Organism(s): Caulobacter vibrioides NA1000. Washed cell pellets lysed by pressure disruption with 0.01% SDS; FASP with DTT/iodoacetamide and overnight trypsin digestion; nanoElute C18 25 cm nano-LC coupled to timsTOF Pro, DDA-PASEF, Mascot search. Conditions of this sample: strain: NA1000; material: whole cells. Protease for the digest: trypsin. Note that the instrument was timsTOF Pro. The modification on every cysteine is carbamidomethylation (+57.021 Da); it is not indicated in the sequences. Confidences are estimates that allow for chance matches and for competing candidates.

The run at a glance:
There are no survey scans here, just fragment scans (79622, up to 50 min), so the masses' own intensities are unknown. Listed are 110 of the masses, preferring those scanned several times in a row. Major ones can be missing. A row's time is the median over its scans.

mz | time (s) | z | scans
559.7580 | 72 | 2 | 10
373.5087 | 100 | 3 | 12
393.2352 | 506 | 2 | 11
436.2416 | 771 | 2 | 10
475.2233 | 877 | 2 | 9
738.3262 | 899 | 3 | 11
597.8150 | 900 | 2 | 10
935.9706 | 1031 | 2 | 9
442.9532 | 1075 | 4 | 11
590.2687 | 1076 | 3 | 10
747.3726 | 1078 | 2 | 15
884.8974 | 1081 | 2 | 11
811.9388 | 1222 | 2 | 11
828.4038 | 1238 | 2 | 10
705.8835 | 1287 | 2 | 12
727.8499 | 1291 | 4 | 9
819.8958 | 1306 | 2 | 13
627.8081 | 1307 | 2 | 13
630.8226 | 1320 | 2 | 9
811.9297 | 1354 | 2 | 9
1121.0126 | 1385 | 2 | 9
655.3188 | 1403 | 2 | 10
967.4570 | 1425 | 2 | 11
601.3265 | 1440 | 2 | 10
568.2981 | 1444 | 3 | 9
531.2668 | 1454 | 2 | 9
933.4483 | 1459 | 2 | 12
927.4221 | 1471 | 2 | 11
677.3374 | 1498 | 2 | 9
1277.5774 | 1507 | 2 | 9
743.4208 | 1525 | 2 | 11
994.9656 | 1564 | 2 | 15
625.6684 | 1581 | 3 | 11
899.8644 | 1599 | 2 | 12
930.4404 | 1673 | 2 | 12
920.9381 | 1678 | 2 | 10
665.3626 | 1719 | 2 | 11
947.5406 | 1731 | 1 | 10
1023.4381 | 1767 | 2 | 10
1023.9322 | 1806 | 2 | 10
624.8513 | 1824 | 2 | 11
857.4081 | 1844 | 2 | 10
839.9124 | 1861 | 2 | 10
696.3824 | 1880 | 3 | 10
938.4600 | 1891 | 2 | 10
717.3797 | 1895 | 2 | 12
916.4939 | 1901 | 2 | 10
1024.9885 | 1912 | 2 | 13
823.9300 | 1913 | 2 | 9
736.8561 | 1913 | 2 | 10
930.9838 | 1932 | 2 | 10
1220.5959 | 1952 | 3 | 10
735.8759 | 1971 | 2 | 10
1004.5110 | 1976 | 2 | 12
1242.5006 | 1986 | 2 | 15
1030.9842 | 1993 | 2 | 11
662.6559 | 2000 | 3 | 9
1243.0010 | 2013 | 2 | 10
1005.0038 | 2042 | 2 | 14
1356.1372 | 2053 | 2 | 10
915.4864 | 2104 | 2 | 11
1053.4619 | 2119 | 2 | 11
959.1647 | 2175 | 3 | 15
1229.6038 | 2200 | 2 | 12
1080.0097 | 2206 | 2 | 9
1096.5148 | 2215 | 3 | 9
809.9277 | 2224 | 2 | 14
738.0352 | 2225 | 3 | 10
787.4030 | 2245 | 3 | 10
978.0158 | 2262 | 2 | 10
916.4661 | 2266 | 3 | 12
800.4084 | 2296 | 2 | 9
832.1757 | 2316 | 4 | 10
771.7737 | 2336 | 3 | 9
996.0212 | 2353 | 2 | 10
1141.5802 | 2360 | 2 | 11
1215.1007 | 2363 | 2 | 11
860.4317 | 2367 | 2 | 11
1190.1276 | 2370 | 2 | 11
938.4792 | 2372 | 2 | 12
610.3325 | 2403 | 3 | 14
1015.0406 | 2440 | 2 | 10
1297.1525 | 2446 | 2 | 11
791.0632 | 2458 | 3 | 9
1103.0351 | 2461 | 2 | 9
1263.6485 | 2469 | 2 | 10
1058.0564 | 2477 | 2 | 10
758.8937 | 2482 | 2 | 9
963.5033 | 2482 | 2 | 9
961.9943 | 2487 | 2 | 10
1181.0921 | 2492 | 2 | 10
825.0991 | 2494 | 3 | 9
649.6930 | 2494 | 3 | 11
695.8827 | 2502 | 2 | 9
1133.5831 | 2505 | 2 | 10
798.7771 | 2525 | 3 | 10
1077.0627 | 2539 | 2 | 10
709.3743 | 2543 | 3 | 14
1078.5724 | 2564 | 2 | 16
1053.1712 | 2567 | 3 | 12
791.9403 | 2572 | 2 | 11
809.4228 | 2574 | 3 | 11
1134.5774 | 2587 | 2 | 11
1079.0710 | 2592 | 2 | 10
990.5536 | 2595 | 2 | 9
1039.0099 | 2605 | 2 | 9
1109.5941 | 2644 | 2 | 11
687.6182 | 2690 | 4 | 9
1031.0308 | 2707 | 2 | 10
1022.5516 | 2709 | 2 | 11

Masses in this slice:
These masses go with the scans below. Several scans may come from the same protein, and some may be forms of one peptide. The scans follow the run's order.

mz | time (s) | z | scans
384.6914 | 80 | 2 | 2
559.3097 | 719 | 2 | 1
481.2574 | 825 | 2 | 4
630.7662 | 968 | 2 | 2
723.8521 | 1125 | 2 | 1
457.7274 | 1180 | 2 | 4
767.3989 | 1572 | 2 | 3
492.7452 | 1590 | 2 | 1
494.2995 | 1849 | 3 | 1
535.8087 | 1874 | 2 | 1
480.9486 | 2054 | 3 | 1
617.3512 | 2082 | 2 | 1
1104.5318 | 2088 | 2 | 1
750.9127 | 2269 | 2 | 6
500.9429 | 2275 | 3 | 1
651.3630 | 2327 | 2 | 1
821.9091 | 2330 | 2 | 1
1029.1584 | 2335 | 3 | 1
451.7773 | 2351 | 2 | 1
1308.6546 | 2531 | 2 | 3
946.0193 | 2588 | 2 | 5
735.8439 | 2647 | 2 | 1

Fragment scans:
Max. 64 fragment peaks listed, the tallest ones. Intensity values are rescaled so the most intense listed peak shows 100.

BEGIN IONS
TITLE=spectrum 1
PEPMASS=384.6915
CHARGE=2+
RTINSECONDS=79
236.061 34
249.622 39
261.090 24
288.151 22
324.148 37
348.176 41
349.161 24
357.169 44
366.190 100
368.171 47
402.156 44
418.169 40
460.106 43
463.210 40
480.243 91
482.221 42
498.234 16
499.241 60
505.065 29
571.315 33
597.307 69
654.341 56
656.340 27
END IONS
Ion assignments: 249.622 -> y4 2+, 366.190 -> y3-NH3, 498.234 -> y4, 597.307 -> y5, 654.341 -> y6
What it could be: {"NGVDHAR": 0.90}
Source protein: Feruloyl-CoA synthetase (CCNA_00395, A0A0H3C4G9)

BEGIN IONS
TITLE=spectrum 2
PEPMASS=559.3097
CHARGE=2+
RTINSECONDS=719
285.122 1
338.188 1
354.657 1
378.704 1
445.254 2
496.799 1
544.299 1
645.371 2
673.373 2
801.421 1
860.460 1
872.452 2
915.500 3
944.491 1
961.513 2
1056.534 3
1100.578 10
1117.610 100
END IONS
Ion assignments: 445.254 -> y4, 645.371 -> y6, 673.373 -> b6, 801.421 -> b7, 860.460 -> y8, 872.452 -> b8, 944.491 -> y9-NH3, 961.513 -> y9, 1117.610 -> parent
What it could be: {"RTQSSLQAAR": 0.90}
Source protein: Pentapeptide repeat protein (CCNA_02342, A0A0H3CBU5)

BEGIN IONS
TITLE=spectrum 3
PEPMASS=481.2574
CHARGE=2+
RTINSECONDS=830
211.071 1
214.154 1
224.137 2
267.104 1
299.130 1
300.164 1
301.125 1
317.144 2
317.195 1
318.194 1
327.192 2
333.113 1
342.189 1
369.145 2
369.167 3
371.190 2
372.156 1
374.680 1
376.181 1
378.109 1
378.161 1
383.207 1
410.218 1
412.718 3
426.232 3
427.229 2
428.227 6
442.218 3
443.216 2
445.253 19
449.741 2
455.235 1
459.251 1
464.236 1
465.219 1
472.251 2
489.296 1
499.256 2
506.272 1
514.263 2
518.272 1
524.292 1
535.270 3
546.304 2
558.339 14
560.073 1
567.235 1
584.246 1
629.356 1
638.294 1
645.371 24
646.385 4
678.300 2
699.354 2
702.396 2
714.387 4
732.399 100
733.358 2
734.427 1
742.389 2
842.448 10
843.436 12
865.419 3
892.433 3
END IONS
Ion assignments: 300.164 -> y3-NH3, 317.144 -> b3, 317.195 -> y3, 428.227 -> y4-NH3, 445.253 -> y4, 472.251 -> parent-H2O 2+, 499.256 -> b5-H2O, 558.339 -> y5, 645.371 -> y6, 714.387 -> y7-H2O, 732.399 -> y7, 842.448 -> y8-H2O, 843.436 -> y8-NH3
What it could be: {"TQSSLQAAR": 0.99}
Source protein: Pentapeptide repeat protein (CCNA_02342, A0A0H3CBU5)

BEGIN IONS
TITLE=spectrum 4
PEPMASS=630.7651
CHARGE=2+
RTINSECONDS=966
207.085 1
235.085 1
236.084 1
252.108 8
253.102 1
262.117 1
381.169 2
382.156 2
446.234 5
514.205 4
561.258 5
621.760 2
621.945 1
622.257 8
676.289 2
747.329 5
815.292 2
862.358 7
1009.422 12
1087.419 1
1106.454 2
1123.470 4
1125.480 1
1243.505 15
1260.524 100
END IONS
Ion assignments: 235.085 -> b2-NH3, 252.108 -> b2, 381.169 -> b3-H2O, 382.156 -> b3-NH3, 446.234 -> y4, 514.205 -> b4, 561.258 -> y5, 621.760 -> parent-H2O 2+, 622.257 -> parent-NH3 2+, 676.289 -> y6, 747.329 -> y7, 815.292 -> b7, 862.358 -> y8, 1009.422 -> y9, 1106.454 -> y10-NH3, 1123.470 -> y10, 1260.524 -> parent
What it could be: {"HNFDADDAAER": 0.99}
Source protein: Uncharacterized protein (CCNA_01717, A0A0H3C8N0)

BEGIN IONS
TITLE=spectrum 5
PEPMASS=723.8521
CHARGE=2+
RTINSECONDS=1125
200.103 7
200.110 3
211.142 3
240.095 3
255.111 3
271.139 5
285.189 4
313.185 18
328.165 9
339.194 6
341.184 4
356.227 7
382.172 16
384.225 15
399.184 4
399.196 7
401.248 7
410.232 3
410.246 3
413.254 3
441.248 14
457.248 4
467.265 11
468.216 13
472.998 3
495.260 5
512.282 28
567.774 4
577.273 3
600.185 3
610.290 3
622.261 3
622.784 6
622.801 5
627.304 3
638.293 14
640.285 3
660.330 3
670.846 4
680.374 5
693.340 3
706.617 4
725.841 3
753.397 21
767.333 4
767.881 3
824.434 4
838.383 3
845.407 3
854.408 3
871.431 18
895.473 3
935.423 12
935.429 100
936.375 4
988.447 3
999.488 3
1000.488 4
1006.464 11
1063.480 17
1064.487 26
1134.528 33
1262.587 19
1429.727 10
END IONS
Ion assignments: 200.103 -> int(AGA), 285.189 -> a3, 313.185 -> b3, 328.165 -> int(QAGA), 356.227 -> a4, 384.225 -> b4, 413.254 -> a5, 441.248 -> b5, 468.216 -> y9 2+, 495.260 -> b6-NH3, 512.282 -> b6, 567.774 -> y12 2+, 622.784 -> y13-H2O 2+, 638.293 -> y6, 680.374 -> b8, 767.333 -> y7, 838.383 -> y8, 871.431 -> y9-CH4SO, 935.423 -> y9, 988.447 -> y10-H2O, 999.488 -> y11-CH4SO, 1006.464 -> y10, 1063.480 -> y11, 1134.528 -> y12, 1262.587 -> y13
What it could be: {"ALQAGAPAEGSAM(+15.99)TR": 0.99}
Source protein: DNA repair protein RecN (CCNA_02062, A0A0H3C835)

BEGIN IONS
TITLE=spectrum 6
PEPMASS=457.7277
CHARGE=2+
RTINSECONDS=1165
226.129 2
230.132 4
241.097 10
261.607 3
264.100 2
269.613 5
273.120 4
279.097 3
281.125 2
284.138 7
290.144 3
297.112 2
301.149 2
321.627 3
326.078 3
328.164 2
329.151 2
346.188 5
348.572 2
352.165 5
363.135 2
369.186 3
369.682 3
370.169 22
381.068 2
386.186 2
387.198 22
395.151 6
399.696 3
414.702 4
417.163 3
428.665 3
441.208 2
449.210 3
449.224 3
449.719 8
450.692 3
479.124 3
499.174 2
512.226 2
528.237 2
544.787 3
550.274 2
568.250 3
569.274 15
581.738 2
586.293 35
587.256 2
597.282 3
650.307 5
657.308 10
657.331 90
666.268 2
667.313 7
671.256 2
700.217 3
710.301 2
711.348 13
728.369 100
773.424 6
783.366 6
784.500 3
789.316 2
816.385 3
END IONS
Ion assignments: 273.120 -> y2-NH3, 290.144 -> y2, 369.186 -> y3-H2O, 370.169 -> y3-NH3, 387.198 -> y3, 441.208 -> y4-NH3, 449.210 -> parent-NH3 2+, 586.293 -> y5, 657.331 -> y6, 711.348 -> y7-NH3, 728.369 -> y7
What it could be: {"WAAQAPDR": 0.99}
Source protein: Feruloyl-CoA synthetase (CCNA_00395, A0A0H3C4G9)

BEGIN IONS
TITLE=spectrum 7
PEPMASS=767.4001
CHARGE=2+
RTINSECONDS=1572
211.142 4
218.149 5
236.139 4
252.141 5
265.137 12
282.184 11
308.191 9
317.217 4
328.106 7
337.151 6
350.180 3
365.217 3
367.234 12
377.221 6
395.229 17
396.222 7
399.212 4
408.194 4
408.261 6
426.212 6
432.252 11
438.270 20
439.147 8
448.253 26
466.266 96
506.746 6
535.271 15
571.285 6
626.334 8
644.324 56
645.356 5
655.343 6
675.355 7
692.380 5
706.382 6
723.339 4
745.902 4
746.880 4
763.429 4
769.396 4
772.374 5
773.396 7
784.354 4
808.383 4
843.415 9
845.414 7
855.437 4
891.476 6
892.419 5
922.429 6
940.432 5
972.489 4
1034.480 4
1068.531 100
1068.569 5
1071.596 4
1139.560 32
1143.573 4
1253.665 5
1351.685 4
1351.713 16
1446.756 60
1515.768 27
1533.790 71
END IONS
Ion assignments: 211.142 -> int(PL), 218.149 -> y2, 317.217 -> y3, 367.234 -> a4, 377.221 -> b4-H2O, 395.229 -> b4, 438.270 -> a5, 448.253 -> b5-H2O, 466.266 -> b5, 644.324 -> y6, 675.355 -> y13 2+, 772.374 -> y7, 843.415 -> y8, 1068.531 -> y10, 1139.560 -> y11, 1446.756 -> y14, 1533.790 -> parent
What it could be: {"SPPLAPQAQPDDVAK": 0.99}
Source protein: Feruloyl-CoA synthetase (CCNA_00395, A0A0H3C4G9)

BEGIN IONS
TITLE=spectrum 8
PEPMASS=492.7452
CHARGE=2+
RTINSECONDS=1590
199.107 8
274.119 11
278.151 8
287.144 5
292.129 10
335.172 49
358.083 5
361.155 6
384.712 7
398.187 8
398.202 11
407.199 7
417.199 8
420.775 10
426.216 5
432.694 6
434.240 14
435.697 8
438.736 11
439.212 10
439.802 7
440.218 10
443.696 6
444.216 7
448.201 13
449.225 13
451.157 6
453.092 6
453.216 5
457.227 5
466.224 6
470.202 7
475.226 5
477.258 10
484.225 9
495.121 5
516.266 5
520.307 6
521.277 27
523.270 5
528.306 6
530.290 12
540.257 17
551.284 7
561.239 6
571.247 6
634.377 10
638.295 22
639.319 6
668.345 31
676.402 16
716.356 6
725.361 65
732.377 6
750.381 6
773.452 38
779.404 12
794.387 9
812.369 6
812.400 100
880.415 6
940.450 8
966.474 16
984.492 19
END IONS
Ion assignments: 274.119 -> int(SGF-H2O), 278.151 -> y2, 292.129 -> int(SGF), 335.172 -> y3, 398.187 -> y8-NH3 2+, 434.240 -> y4, 457.227 -> y9 2+, 484.225 -> parent-NH3 2+, 521.277 -> y5, 668.345 -> y6, 725.361 -> y7, 794.387 -> y8-H2O, 812.400 -> y8
What it could be: {"ATSGFSVGMK": 0.99}
Source protein: ABC-type multidrug transport system, ATPase component (CCNA_01335, A0A0H3C936)

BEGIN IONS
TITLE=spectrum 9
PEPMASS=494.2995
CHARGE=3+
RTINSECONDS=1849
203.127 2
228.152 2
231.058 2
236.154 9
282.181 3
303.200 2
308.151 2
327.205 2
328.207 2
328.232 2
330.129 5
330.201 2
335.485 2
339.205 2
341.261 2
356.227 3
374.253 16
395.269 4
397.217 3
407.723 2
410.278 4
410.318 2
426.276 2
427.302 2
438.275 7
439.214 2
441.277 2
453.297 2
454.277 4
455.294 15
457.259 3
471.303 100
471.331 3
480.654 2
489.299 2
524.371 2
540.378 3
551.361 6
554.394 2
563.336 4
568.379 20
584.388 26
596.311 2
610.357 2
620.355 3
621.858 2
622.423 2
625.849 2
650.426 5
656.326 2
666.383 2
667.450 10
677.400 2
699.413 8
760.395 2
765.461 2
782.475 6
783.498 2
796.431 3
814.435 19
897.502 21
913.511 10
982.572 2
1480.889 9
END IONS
Ion assignments: 228.152 -> b4 2+, 231.058 -> int(DD), 236.154 -> y4 2+, 282.181 -> int(LPA), 328.232 -> a3, 330.129 -> int(VDD), 339.205 -> b3-NH3, 356.227 -> b3, 374.253 -> y3, 407.723 -> y7 2+, 410.278 -> int(LPAK), 427.302 -> a4, 438.275 -> b4-NH3, 454.277 -> y4-NH3, 455.294 -> b4, 457.259 -> y8 2+, 471.303 -> y4, 551.361 -> b5-NH3, 563.336 -> y10 2+, 568.379 -> b5, 584.388 -> y5, 620.355 -> y11 2+, 650.426 -> b6-NH3, 667.450 -> b6, 699.413 -> y6, 765.461 -> b7-NH3, 782.475 -> b7, 796.431 -> y7-H2O, 814.435 -> y7, 897.502 -> b8, 913.511 -> y8, 1480.889 -> parent
What it could be: {"KLNVLVDDLPAKR": 0.99}
Source protein: DNA repair protein RecN (CCNA_02062, A0A0H3C835)

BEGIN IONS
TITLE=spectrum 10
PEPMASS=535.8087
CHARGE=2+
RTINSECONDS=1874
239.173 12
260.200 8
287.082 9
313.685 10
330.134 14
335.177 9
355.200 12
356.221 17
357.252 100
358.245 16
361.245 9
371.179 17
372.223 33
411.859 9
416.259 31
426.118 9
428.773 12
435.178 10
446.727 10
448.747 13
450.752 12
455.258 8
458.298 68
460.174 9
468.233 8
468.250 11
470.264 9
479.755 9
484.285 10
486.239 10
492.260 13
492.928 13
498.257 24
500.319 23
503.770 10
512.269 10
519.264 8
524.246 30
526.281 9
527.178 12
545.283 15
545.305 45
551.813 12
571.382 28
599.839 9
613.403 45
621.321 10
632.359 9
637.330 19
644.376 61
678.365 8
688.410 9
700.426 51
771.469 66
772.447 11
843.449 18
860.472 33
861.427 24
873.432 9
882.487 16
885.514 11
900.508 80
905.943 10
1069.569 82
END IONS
Ion assignments: 260.200 -> y2, 330.134 -> int(EAE), 357.252 -> y3, 450.752 -> y8 2+, 458.298 -> y4, 571.382 -> y5, 700.426 -> y6, 771.469 -> y7, 882.487 -> y8-H2O, 900.508 -> y8
What it could be: {"AVEAELTPLK": 0.99}
Source protein: DNA repair protein RecN (CCNA_02062, A0A0H3C835)

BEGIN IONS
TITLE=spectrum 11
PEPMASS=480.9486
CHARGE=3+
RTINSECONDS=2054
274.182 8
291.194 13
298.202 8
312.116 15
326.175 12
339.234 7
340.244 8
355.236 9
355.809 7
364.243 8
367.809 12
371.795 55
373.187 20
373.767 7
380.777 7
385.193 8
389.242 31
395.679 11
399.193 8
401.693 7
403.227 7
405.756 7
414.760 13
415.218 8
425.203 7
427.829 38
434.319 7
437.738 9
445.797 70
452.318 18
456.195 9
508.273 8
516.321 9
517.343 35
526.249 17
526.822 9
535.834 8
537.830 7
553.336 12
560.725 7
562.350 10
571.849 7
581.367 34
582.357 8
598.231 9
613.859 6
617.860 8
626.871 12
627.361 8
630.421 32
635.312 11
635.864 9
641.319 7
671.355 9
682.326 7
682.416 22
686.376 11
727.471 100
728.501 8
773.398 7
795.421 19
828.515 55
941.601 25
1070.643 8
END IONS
Compared with scan 10, the neutral mass is about 370.22 Da heavier. Moved by the same mass: scan 10's y2 to 630.421 (y5 here), y3 to 727.471 (y6 here), y4 to 828.515 (y7 here), y5 to 941.601 (y8 here), y6 to 1070.643 (y9 here).
Ion assignments: 355.236 -> y6-H2O 2+, 364.243 -> y6 2+, 389.242 -> y3, 405.756 -> y7-H2O 2+, 414.760 -> y7 2+, 415.218 -> int(AELT), 517.343 -> y4, 526.822 -> y9-H2O 2+, 535.834 -> y9 2+, 562.350 -> y10-H2O 2+, 581.367 -> int(PLKLE), 626.871 -> y11-H2O 2+, 627.361 -> y11-NH3 2+, 630.421 -> y5, 635.864 -> y11 2+, 727.471 -> y6, 828.515 -> y7, 941.601 -> y8, 1070.643 -> y9
What it could be: {"AVEAELTPLKLEK": 0.99}
Source protein: DNA repair protein RecN (CCNA_02062, A0A0H3C835)

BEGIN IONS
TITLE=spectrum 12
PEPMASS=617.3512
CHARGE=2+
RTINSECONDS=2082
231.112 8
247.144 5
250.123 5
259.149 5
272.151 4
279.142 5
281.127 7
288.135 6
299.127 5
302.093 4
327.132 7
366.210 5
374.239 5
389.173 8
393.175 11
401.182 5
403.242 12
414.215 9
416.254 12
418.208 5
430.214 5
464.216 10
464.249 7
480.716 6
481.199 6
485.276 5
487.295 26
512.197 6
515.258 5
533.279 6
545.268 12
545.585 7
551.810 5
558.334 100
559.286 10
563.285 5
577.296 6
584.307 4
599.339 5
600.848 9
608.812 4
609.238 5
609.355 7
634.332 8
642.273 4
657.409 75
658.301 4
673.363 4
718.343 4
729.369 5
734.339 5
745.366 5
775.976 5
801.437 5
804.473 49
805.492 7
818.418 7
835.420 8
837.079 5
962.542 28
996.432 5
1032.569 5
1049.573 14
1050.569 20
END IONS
Ion assignments: 247.144 -> int(FV), 393.175 -> int(SGTF), 487.295 -> y5, 551.810 -> y12-H2O 2+, 558.334 -> y6, 559.286 -> b6-H2O, 577.296 -> b6, 657.409 -> y7, 804.473 -> y8, 962.542 -> y10, 1049.573 -> y11
What it could be: {"LASGTFVAAGALR": 0.99}
Source protein: Feruloyl-CoA synthetase (CCNA_00395, A0A0H3C4G9)

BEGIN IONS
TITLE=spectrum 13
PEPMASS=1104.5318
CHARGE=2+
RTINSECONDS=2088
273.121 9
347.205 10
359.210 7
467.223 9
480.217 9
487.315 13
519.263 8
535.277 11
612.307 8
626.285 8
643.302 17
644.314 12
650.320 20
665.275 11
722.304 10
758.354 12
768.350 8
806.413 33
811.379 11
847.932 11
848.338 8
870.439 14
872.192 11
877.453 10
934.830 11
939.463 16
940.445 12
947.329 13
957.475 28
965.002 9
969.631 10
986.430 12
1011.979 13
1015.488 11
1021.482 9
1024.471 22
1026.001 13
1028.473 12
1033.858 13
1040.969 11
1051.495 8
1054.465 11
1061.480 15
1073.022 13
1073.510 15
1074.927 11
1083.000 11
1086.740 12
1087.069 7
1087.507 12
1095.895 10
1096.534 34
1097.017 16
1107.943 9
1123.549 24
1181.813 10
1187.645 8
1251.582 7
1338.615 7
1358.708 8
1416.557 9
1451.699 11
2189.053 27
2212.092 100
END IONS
Ion assignments: 273.121 -> b3, 347.205 -> y3, 535.277 -> y5, 626.285 -> b7-NH3, 643.302 -> b7, 650.320 -> y6, 806.413 -> y8, 870.439 -> b9, 877.453 -> y9, 939.463 -> b10-H2O, 940.445 -> b10-NH3, 957.475 -> b10, 1024.471 -> y10, 1123.549 -> y11, 1251.582 -> y13, 1338.615 -> y14, 1451.699 -> y15
What it could be: {"GTNLEGANLSGAVM(+15.99)AGVDTSTAR": 0.99}
Source protein: Pentapeptide repeat protein (CCNA_02342, A0A0H3CBU5)

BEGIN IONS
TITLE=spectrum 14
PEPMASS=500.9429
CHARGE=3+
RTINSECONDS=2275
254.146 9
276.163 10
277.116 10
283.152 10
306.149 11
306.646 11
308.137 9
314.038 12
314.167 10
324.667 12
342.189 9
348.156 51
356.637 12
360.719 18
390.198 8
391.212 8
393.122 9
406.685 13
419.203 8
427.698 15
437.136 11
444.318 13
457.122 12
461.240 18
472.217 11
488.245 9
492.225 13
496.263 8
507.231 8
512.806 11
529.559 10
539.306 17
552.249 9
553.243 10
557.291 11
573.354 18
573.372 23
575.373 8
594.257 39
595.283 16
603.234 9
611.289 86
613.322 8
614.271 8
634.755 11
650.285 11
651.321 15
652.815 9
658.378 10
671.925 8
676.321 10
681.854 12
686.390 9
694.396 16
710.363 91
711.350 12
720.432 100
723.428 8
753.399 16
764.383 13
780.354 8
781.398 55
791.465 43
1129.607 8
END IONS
Ion assignments: 277.116 -> int(FE), 306.149 -> b6 2+, 342.189 -> b3, 348.156 -> int(AFE), 360.719 -> y6 2+, 444.318 -> y4, 461.240 -> int(FEAL), 496.263 -> b5, 573.354 -> y5, 594.257 -> b6-NH3, 611.289 -> b6, 658.378 -> y12 2+, 710.363 -> b7, 720.432 -> y6, 753.399 -> a8, 781.398 -> b8, 791.465 -> y7
What it could be: {"NARPGDVAFEALLK": 0.99}
Source protein: Feruloyl-CoA synthetase (CCNA_00395, A0A0H3C4G9)

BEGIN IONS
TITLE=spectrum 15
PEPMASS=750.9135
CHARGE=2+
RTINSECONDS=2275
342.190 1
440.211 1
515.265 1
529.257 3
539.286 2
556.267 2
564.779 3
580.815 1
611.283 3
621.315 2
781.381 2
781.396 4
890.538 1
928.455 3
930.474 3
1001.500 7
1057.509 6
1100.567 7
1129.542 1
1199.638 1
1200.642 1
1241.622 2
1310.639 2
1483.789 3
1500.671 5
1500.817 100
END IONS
Same neutral mass as scan 14, in a different charge state and at about the same time. Shared peaks include scan 14's b3, b6 and b8.
Ion assignments: 342.190 -> b3, 529.257 -> b10 2+, 556.267 -> b11-NH3 2+, 564.779 -> b11 2+, 611.283 -> b6, 621.315 -> b12 2+, 781.396 -> b8, 890.538 -> y8, 928.455 -> b9, 1057.509 -> b10, 1241.622 -> b12, 1500.817 -> parent
What it could be: {"NARPGDVAFEALLK": 0.99}
Source protein: Feruloyl-CoA synthetase (CCNA_00395, A0A0H3C4G9)

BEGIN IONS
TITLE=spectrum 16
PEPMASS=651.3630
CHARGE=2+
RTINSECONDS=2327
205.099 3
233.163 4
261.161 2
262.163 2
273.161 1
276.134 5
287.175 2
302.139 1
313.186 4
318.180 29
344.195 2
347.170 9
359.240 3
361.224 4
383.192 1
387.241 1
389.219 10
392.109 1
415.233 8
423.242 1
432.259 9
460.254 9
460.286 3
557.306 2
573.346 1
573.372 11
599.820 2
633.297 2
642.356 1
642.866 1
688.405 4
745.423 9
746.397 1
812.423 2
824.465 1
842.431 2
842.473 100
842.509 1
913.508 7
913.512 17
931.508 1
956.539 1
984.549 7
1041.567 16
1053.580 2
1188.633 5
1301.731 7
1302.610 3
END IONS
Ion assignments: 205.099 -> int(FG), 233.163 -> a2, 261.161 -> b2, 276.134 -> int(FGA), 318.180 -> b3, 347.170 -> int(FGAA), 359.240 -> y3, 361.224 -> a4, 383.192 -> int(PGDI), 389.219 -> b4, 432.259 -> a5, 460.254 -> b5, 460.286 -> y4, 557.306 -> b6, 573.372 -> y5, 642.356 -> parent-H2O 2+, 688.405 -> y6, 745.423 -> y7, 824.465 -> y8-H2O, 842.431 -> b9, 842.473 -> y8, 913.512 -> y9, 984.549 -> y10, 1041.567 -> y11, 1188.633 -> y12
What it could be: {"LFGAAPGDITALR": 0.99}
Source protein: ABC-type multidrug transport system, ATPase component (CCNA_01335, A0A0H3C936)

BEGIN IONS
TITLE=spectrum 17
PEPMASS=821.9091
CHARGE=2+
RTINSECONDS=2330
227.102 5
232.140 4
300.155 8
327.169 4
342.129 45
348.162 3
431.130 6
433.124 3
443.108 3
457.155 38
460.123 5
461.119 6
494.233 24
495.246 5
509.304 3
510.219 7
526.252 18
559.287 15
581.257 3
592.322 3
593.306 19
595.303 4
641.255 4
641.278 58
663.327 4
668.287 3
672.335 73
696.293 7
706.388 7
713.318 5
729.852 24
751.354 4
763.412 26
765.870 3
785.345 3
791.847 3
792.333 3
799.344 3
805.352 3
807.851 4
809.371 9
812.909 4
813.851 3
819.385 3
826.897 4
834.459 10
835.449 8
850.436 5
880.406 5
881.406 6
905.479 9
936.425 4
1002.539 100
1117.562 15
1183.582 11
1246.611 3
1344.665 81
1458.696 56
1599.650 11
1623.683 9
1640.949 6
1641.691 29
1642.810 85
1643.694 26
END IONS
Ion assignments: 227.102 -> int(PE), 232.140 -> y2, 300.155 -> b3, 342.129 -> int(DPE), 457.155 -> int(DPED), 494.233 -> y4, 510.219 -> int(PEDPA), 526.252 -> b5, 559.287 -> y11 2+, 581.257 -> int(PEDPAA), 593.306 -> y5, 641.278 -> b6, 663.327 -> y13-H2O 2+, 672.335 -> y13 2+, 706.388 -> y6, 729.852 -> y14 2+, 763.412 -> y7, 809.371 -> b8, 812.909 -> parent-H2O 2+, 834.459 -> y8, 880.406 -> b9, 905.479 -> y9, 1002.539 -> y10, 1117.562 -> y11, 1246.611 -> y12, 1458.696 -> y14, 1642.810 -> parent
What it could be: {"LADPEDPAAGLVFDGR": 0.99}
Source protein: Feruloyl-CoA synthetase (CCNA_00395, A0A0H3C4G9)

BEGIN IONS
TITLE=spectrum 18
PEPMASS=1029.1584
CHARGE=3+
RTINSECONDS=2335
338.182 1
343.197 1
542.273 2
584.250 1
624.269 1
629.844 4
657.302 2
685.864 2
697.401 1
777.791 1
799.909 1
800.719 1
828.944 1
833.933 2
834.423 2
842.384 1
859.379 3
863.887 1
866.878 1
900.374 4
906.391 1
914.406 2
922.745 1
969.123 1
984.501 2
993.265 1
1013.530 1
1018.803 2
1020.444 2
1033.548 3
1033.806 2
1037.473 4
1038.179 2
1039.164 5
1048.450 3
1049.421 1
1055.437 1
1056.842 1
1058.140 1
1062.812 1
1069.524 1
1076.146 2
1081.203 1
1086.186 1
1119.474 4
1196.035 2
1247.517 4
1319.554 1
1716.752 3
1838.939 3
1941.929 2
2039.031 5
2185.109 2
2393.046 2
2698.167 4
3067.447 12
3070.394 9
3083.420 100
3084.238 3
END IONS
Ion assignments: 338.182 -> y2, 542.273 -> y4, 624.269 -> y10 2+, 657.302 -> y5, 833.933 -> b16 2+, 914.406 -> y16-NH3 2+, 1013.530 -> b10, 1048.450 -> y8, 1119.474 -> y9, 1247.517 -> y10, 1716.752 -> y15, 1838.939 -> b18, 2185.109 -> b21
What it could be: {"VKGPQVSPGYLDQPEATAQAFDEDGFYR": 0.90}
Source protein: Feruloyl-CoA synthetase (CCNA_00395, A0A0H3C4G9)

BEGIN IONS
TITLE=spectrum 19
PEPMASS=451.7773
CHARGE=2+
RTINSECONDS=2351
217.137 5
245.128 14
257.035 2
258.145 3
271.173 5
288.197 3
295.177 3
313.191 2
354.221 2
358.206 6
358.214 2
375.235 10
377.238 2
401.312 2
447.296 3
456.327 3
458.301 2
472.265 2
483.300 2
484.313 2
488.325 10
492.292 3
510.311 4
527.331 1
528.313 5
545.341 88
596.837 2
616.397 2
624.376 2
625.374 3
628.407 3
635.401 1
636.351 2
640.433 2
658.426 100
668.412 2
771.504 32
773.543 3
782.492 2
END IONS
Ion assignments: 217.137 -> a2, 245.128 -> b2, 258.145 -> int(GLS), 271.173 -> y2-NH3, 358.206 -> y3-NH3, 358.214 -> b3, 375.235 -> y3, 488.325 -> y4, 510.311 -> b5-H2O, 527.331 -> y5-H2O, 528.313 -> b5, 545.341 -> y5, 658.426 -> y6, 771.504 -> y7
What it could be: {"MLIGLSIR": 0.99}
Source protein: DNA repair protein RecN (CCNA_02062, A0A0H3C835)

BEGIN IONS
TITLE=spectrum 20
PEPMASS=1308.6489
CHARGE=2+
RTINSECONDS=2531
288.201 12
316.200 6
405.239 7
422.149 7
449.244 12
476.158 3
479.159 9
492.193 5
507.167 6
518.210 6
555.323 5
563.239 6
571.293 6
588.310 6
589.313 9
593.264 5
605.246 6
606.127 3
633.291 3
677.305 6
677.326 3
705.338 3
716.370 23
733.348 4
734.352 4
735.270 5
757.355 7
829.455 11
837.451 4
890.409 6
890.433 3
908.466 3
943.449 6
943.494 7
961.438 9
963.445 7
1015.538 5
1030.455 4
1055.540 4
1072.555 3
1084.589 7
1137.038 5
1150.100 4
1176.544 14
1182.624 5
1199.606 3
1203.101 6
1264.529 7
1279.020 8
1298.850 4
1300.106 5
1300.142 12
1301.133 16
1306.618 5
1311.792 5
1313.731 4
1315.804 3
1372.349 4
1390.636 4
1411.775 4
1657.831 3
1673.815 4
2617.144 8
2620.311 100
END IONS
Ion assignments: 288.201 -> y2, 563.239 -> b5, 571.293 -> y5-NH3, 588.310 -> y5, 705.338 -> a7, 716.370 -> y6, 733.348 -> b7, 829.455 -> y7, 943.449 -> b9-H2O, 943.494 -> y8, 961.438 -> b9, 1030.455 -> b10-H2O, 1176.544 -> b12, 1199.606 -> y11, 1300.142 -> parent-NH3 2+, 1673.815 -> b17
What it could be: {"SACMIGLDLSGAQLQGANLQNADLR": 0.90}
Source protein: Pentapeptide repeat protein (CCNA_02342, A0A0H3CBU5)

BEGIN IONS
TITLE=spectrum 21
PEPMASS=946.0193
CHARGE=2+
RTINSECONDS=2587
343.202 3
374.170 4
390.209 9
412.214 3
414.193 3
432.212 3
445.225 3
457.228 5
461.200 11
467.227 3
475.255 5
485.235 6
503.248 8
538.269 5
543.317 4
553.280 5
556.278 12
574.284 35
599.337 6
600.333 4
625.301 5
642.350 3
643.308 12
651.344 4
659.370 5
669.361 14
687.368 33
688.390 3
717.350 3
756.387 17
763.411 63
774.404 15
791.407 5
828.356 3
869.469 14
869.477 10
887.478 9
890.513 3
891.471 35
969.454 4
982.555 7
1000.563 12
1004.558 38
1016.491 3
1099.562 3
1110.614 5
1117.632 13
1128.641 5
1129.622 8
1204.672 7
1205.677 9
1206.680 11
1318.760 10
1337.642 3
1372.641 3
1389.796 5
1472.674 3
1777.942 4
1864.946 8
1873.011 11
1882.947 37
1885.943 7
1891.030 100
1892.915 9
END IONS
Ion assignments: 390.209 -> y4, 414.193 -> b5-H2O, 432.212 -> b5, 475.255 -> a6, 485.235 -> b6-H2O, 503.248 -> b6, 553.280 -> y5, 556.278 -> b7-H2O, 574.284 -> b7, 659.370 -> y12 2+, 669.361 -> b8-H2O, 687.368 -> b8, 756.387 -> b9-H2O, 763.411 -> y7, 774.404 -> b9, 869.469 -> b10-H2O, 887.478 -> b10, 891.471 -> y8, 982.555 -> b11-H2O, 1000.563 -> b11, 1004.558 -> y9, 1110.614 -> b12-H2O, 1117.632 -> y10, 1128.641 -> b12, 1204.672 -> y11, 1205.677 -> y11 iso1, 1206.680 -> y11 iso2, 1777.942 -> y18, 1891.030 -> parent
What it could be: {"LSGSSAALSIIQPLYTGGR": 0.99}
Source protein: Type I secretion outer membrane protein rsaFb (rsaFb, A0A0H3C7S5)

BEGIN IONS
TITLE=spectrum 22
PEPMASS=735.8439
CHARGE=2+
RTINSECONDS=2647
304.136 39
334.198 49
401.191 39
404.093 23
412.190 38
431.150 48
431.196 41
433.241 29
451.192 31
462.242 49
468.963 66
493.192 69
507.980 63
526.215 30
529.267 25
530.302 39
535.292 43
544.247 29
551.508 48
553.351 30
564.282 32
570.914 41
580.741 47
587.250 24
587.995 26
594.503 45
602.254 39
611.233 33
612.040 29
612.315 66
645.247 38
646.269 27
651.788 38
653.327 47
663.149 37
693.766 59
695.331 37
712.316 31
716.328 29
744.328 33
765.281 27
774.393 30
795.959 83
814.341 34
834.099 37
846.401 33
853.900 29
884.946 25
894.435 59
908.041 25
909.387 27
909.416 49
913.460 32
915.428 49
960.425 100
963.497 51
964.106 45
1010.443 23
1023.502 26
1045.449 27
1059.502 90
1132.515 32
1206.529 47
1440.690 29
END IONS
Ion assignments: 412.190 -> y3, 909.416 -> y8, 960.425 -> b9, 1010.443 -> y9, 1059.502 -> b10, 1206.529 -> b11
What it could be: {"LFAETPDEGVM(+15.99)VF": 0.90}
Source protein: Feruloyl-CoA synthetase (CCNA_00395, A0A0H3C4G9)

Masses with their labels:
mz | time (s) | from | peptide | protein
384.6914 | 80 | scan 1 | NGVDHAR | Feruloyl-CoA synthetase (A0A0H3C4G9)
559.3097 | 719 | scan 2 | RTQSSLQAAR | Pentapeptide repeat protein (A0A0H3CBU5)
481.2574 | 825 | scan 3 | TQSSLQAAR | Pentapeptide repeat protein (A0A0H3CBU5)
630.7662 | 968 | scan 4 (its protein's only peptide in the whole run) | HNFDADDAAER | Uncharacterized protein (A0A0H3C8N0) (rests on one peptide)
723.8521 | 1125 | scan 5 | ALQAGAPAEGSAM(+15.99)TR | DNA repair protein RecN (A0A0H3C835)
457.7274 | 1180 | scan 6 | WAAQAPDR | Feruloyl-CoA synthetase (A0A0H3C4G9)
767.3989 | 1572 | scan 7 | SPPLAPQAQPDDVAK | Feruloyl-CoA synthetase (A0A0H3C4G9)
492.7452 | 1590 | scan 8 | ATSGFSVGMK | ABC-type multidrug transport system, ATPase component (A0A0H3C936)
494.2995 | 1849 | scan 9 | KLNVLVDDLPAKR | DNA repair protein RecN (A0A0H3C835)
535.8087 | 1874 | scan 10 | AVEAELTPLK | DNA repair protein RecN (A0A0H3C835)
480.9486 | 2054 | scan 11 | AVEAELTPLKLEK | DNA repair protein RecN (A0A0H3C835)
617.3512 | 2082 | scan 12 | LASGTFVAAGALR | Feruloyl-CoA synthetase (A0A0H3C4G9)
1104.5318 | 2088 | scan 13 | GTNLEGANLSGAVM(+15.99)AGVDTSTAR | Pentapeptide repeat protein (A0A0H3CBU5)
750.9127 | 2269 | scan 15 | NARPGDVAFEALLK | Feruloyl-CoA synthetase (A0A0H3C4G9)
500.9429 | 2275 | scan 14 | NARPGDVAFEALLK | Feruloyl-CoA synthetase (A0A0H3C4G9)
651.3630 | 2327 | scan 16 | LFGAAPGDITALR | ABC-type multidrug transport system, ATPase component (A0A0H3C936)
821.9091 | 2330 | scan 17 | LADPEDPAAGLVFDGR | Feruloyl-CoA synthetase (A0A0H3C4G9)
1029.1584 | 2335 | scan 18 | VKGPQVSPGYLDQPEATAQAFDEDGFYR | Feruloyl-CoA synthetase (A0A0H3C4G9)
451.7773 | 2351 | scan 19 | MLIGLSIR | DNA repair protein RecN (A0A0H3C835)
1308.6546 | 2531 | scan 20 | SACMIGLDLSGAQLQGANLQNADLR | Pentapeptide repeat protein (A0A0H3CBU5)
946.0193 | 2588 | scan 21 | LSGSSAALSIIQPLYTGGR | rsaFb
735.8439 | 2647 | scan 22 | LFAETPDEGVM(+15.99)VF | Feruloyl-CoA synthetase (A0A0H3C4G9)

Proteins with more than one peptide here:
- Scans 1, 6, 7, 12, 14, 15, 17, 18 and 22: 8 peptides of Feruloyl-CoA synthetase (CCNA_00395, A0A0H3C4G9). These scans cover residues 52-59, 106-112, 180-208, 411-438, 445-460, 467-479 and 584-596 of its 596 residues.
- Scans 2, 3, 13 and 20: 4 peptides of Pentapeptide repeat protein (CCNA_02342, A0A0H3CBU5). These scans cover residues 203-225, 296-320 and 359-368 of its 421 residues.
- Scans 5, 9, 10, 11 and 19: 5 peptides of DNA repair protein RecN (CCNA_02062, A0A0H3C835). These scans cover residues 1-8, 258-272, 324-336 and 388-400 of its 568 residues.
- Scans 8 and 16: 2 peptides of ABC-type multidrug transport system, ATPase component (CCNA_01335, A0A0H3C936). These scans cover residues 63-75 and 126-135 of its 305 residues.